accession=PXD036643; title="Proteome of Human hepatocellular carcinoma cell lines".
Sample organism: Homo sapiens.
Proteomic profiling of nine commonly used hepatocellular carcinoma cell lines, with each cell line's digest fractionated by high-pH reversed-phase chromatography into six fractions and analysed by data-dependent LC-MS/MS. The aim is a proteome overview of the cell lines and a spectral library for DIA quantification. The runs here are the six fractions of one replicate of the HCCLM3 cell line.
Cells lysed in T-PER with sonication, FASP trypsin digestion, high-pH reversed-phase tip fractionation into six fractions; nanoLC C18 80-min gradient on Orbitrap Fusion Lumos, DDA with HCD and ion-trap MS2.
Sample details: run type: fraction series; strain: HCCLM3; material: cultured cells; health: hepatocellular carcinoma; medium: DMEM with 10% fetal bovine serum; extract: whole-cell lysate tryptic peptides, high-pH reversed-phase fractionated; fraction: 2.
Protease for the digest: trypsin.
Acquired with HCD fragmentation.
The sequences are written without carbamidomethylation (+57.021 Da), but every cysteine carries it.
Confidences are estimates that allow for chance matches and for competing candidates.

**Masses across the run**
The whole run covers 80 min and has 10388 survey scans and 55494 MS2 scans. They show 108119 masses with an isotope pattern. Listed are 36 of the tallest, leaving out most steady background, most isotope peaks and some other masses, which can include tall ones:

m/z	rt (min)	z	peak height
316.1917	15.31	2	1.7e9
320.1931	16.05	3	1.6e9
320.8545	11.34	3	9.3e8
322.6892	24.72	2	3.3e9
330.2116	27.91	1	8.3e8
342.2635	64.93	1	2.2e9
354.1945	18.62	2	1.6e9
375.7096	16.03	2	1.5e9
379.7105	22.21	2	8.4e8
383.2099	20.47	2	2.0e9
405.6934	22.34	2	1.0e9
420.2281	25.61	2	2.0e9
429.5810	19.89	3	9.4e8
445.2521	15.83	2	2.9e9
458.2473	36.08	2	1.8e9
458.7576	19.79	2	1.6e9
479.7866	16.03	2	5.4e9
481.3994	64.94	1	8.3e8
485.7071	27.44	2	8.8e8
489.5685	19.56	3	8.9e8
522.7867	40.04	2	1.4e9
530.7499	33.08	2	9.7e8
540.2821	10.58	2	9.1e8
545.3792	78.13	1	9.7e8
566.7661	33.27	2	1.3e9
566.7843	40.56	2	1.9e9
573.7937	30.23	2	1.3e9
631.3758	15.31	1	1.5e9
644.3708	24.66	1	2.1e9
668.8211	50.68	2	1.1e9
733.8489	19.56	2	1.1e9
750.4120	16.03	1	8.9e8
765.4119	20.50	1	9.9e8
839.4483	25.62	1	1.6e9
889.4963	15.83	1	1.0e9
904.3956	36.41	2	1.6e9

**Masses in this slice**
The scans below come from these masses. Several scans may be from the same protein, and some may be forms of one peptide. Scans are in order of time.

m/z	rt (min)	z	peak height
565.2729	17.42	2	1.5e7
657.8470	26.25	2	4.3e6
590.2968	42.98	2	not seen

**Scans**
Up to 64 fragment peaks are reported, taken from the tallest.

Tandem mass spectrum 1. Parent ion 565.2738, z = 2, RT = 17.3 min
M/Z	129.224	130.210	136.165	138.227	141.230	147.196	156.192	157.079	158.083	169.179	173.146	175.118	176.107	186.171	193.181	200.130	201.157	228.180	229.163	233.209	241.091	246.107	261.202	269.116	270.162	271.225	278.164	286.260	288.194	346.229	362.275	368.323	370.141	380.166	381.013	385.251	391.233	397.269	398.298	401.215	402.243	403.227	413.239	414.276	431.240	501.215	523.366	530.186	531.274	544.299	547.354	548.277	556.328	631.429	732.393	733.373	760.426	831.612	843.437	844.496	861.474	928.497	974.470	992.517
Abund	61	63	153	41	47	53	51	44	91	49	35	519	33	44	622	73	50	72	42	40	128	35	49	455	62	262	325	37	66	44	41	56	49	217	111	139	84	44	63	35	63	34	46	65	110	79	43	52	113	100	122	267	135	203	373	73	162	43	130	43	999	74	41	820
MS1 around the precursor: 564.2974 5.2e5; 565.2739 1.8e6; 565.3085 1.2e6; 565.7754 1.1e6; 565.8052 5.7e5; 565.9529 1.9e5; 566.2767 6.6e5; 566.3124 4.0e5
Fragment annotation: 175.12 y1, 431.24 y4, 544.30 y5, 732.39 y7, 861.47 y8, 992.52 y9, 269.12 b2, 843.44 y8-18, 974.47 y9-18, 370.14 a3
Top candidate: HMETSLGQAR (confidence 99%)
From: Nestin (NES, P48681)

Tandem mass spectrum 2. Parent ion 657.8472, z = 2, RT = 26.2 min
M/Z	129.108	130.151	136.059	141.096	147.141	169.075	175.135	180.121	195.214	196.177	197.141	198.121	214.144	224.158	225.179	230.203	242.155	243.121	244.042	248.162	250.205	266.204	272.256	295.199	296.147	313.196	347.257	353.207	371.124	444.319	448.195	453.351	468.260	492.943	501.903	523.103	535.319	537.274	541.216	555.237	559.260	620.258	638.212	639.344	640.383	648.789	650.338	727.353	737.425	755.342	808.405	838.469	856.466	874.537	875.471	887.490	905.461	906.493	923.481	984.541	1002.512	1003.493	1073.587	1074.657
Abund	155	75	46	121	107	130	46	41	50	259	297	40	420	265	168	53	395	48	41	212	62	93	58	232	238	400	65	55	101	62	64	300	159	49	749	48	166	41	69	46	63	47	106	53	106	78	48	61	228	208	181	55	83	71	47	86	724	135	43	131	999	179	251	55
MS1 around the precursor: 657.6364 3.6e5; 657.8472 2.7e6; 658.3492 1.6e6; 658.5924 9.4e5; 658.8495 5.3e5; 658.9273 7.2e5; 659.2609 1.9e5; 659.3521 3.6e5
Fragment annotation: 248.16 y2, 535.32 y5, 650.34 y6, 808.41 y8, 905.46 y9, 1002.51 y10, 1073.59 y11, 537.27 y11^2, 242.16 b2, 313.20 b3, 984.54 y10-18, 555.24 int. PPASDS
Top candidate: QLAPPASDSTVTK (confidence 99%)
From: Serine/threonine-protein kinase N2 (PKN2, Q16513)

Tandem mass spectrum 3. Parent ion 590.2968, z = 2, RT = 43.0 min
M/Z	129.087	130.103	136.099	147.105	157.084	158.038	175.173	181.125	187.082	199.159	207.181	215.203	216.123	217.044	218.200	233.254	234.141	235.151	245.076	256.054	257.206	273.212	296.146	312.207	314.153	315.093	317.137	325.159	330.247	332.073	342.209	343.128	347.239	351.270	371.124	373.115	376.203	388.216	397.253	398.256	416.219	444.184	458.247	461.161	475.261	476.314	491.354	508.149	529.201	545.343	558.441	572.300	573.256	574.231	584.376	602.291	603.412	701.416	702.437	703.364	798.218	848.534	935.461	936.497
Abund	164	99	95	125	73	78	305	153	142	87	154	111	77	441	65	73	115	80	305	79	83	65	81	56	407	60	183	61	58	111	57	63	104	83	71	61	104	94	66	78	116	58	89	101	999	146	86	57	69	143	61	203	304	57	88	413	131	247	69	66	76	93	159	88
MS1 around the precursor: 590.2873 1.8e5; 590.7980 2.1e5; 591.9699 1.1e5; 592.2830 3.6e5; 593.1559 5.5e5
Fragment annotation: 234.14 y2, 347.24 y3, 545.34 y5, 701.42 y7, 245.08 b2, 342.21 y7-18^2, 416.22 y8-17^2, 461.16 b4-18
Top candidate: DESFVGPTLSK (confidence 90%)
From: Angiogenic factor with G patch and FHA domains 1 (AGGF1, Q8N302)

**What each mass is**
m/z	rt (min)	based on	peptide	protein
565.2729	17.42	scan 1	HMETSLGQAR	NES
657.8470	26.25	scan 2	QLAPPASDSTVTK	PKN2
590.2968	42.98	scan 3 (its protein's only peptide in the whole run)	DESFVGPTLSK	AGGF1 (rests on one peptide)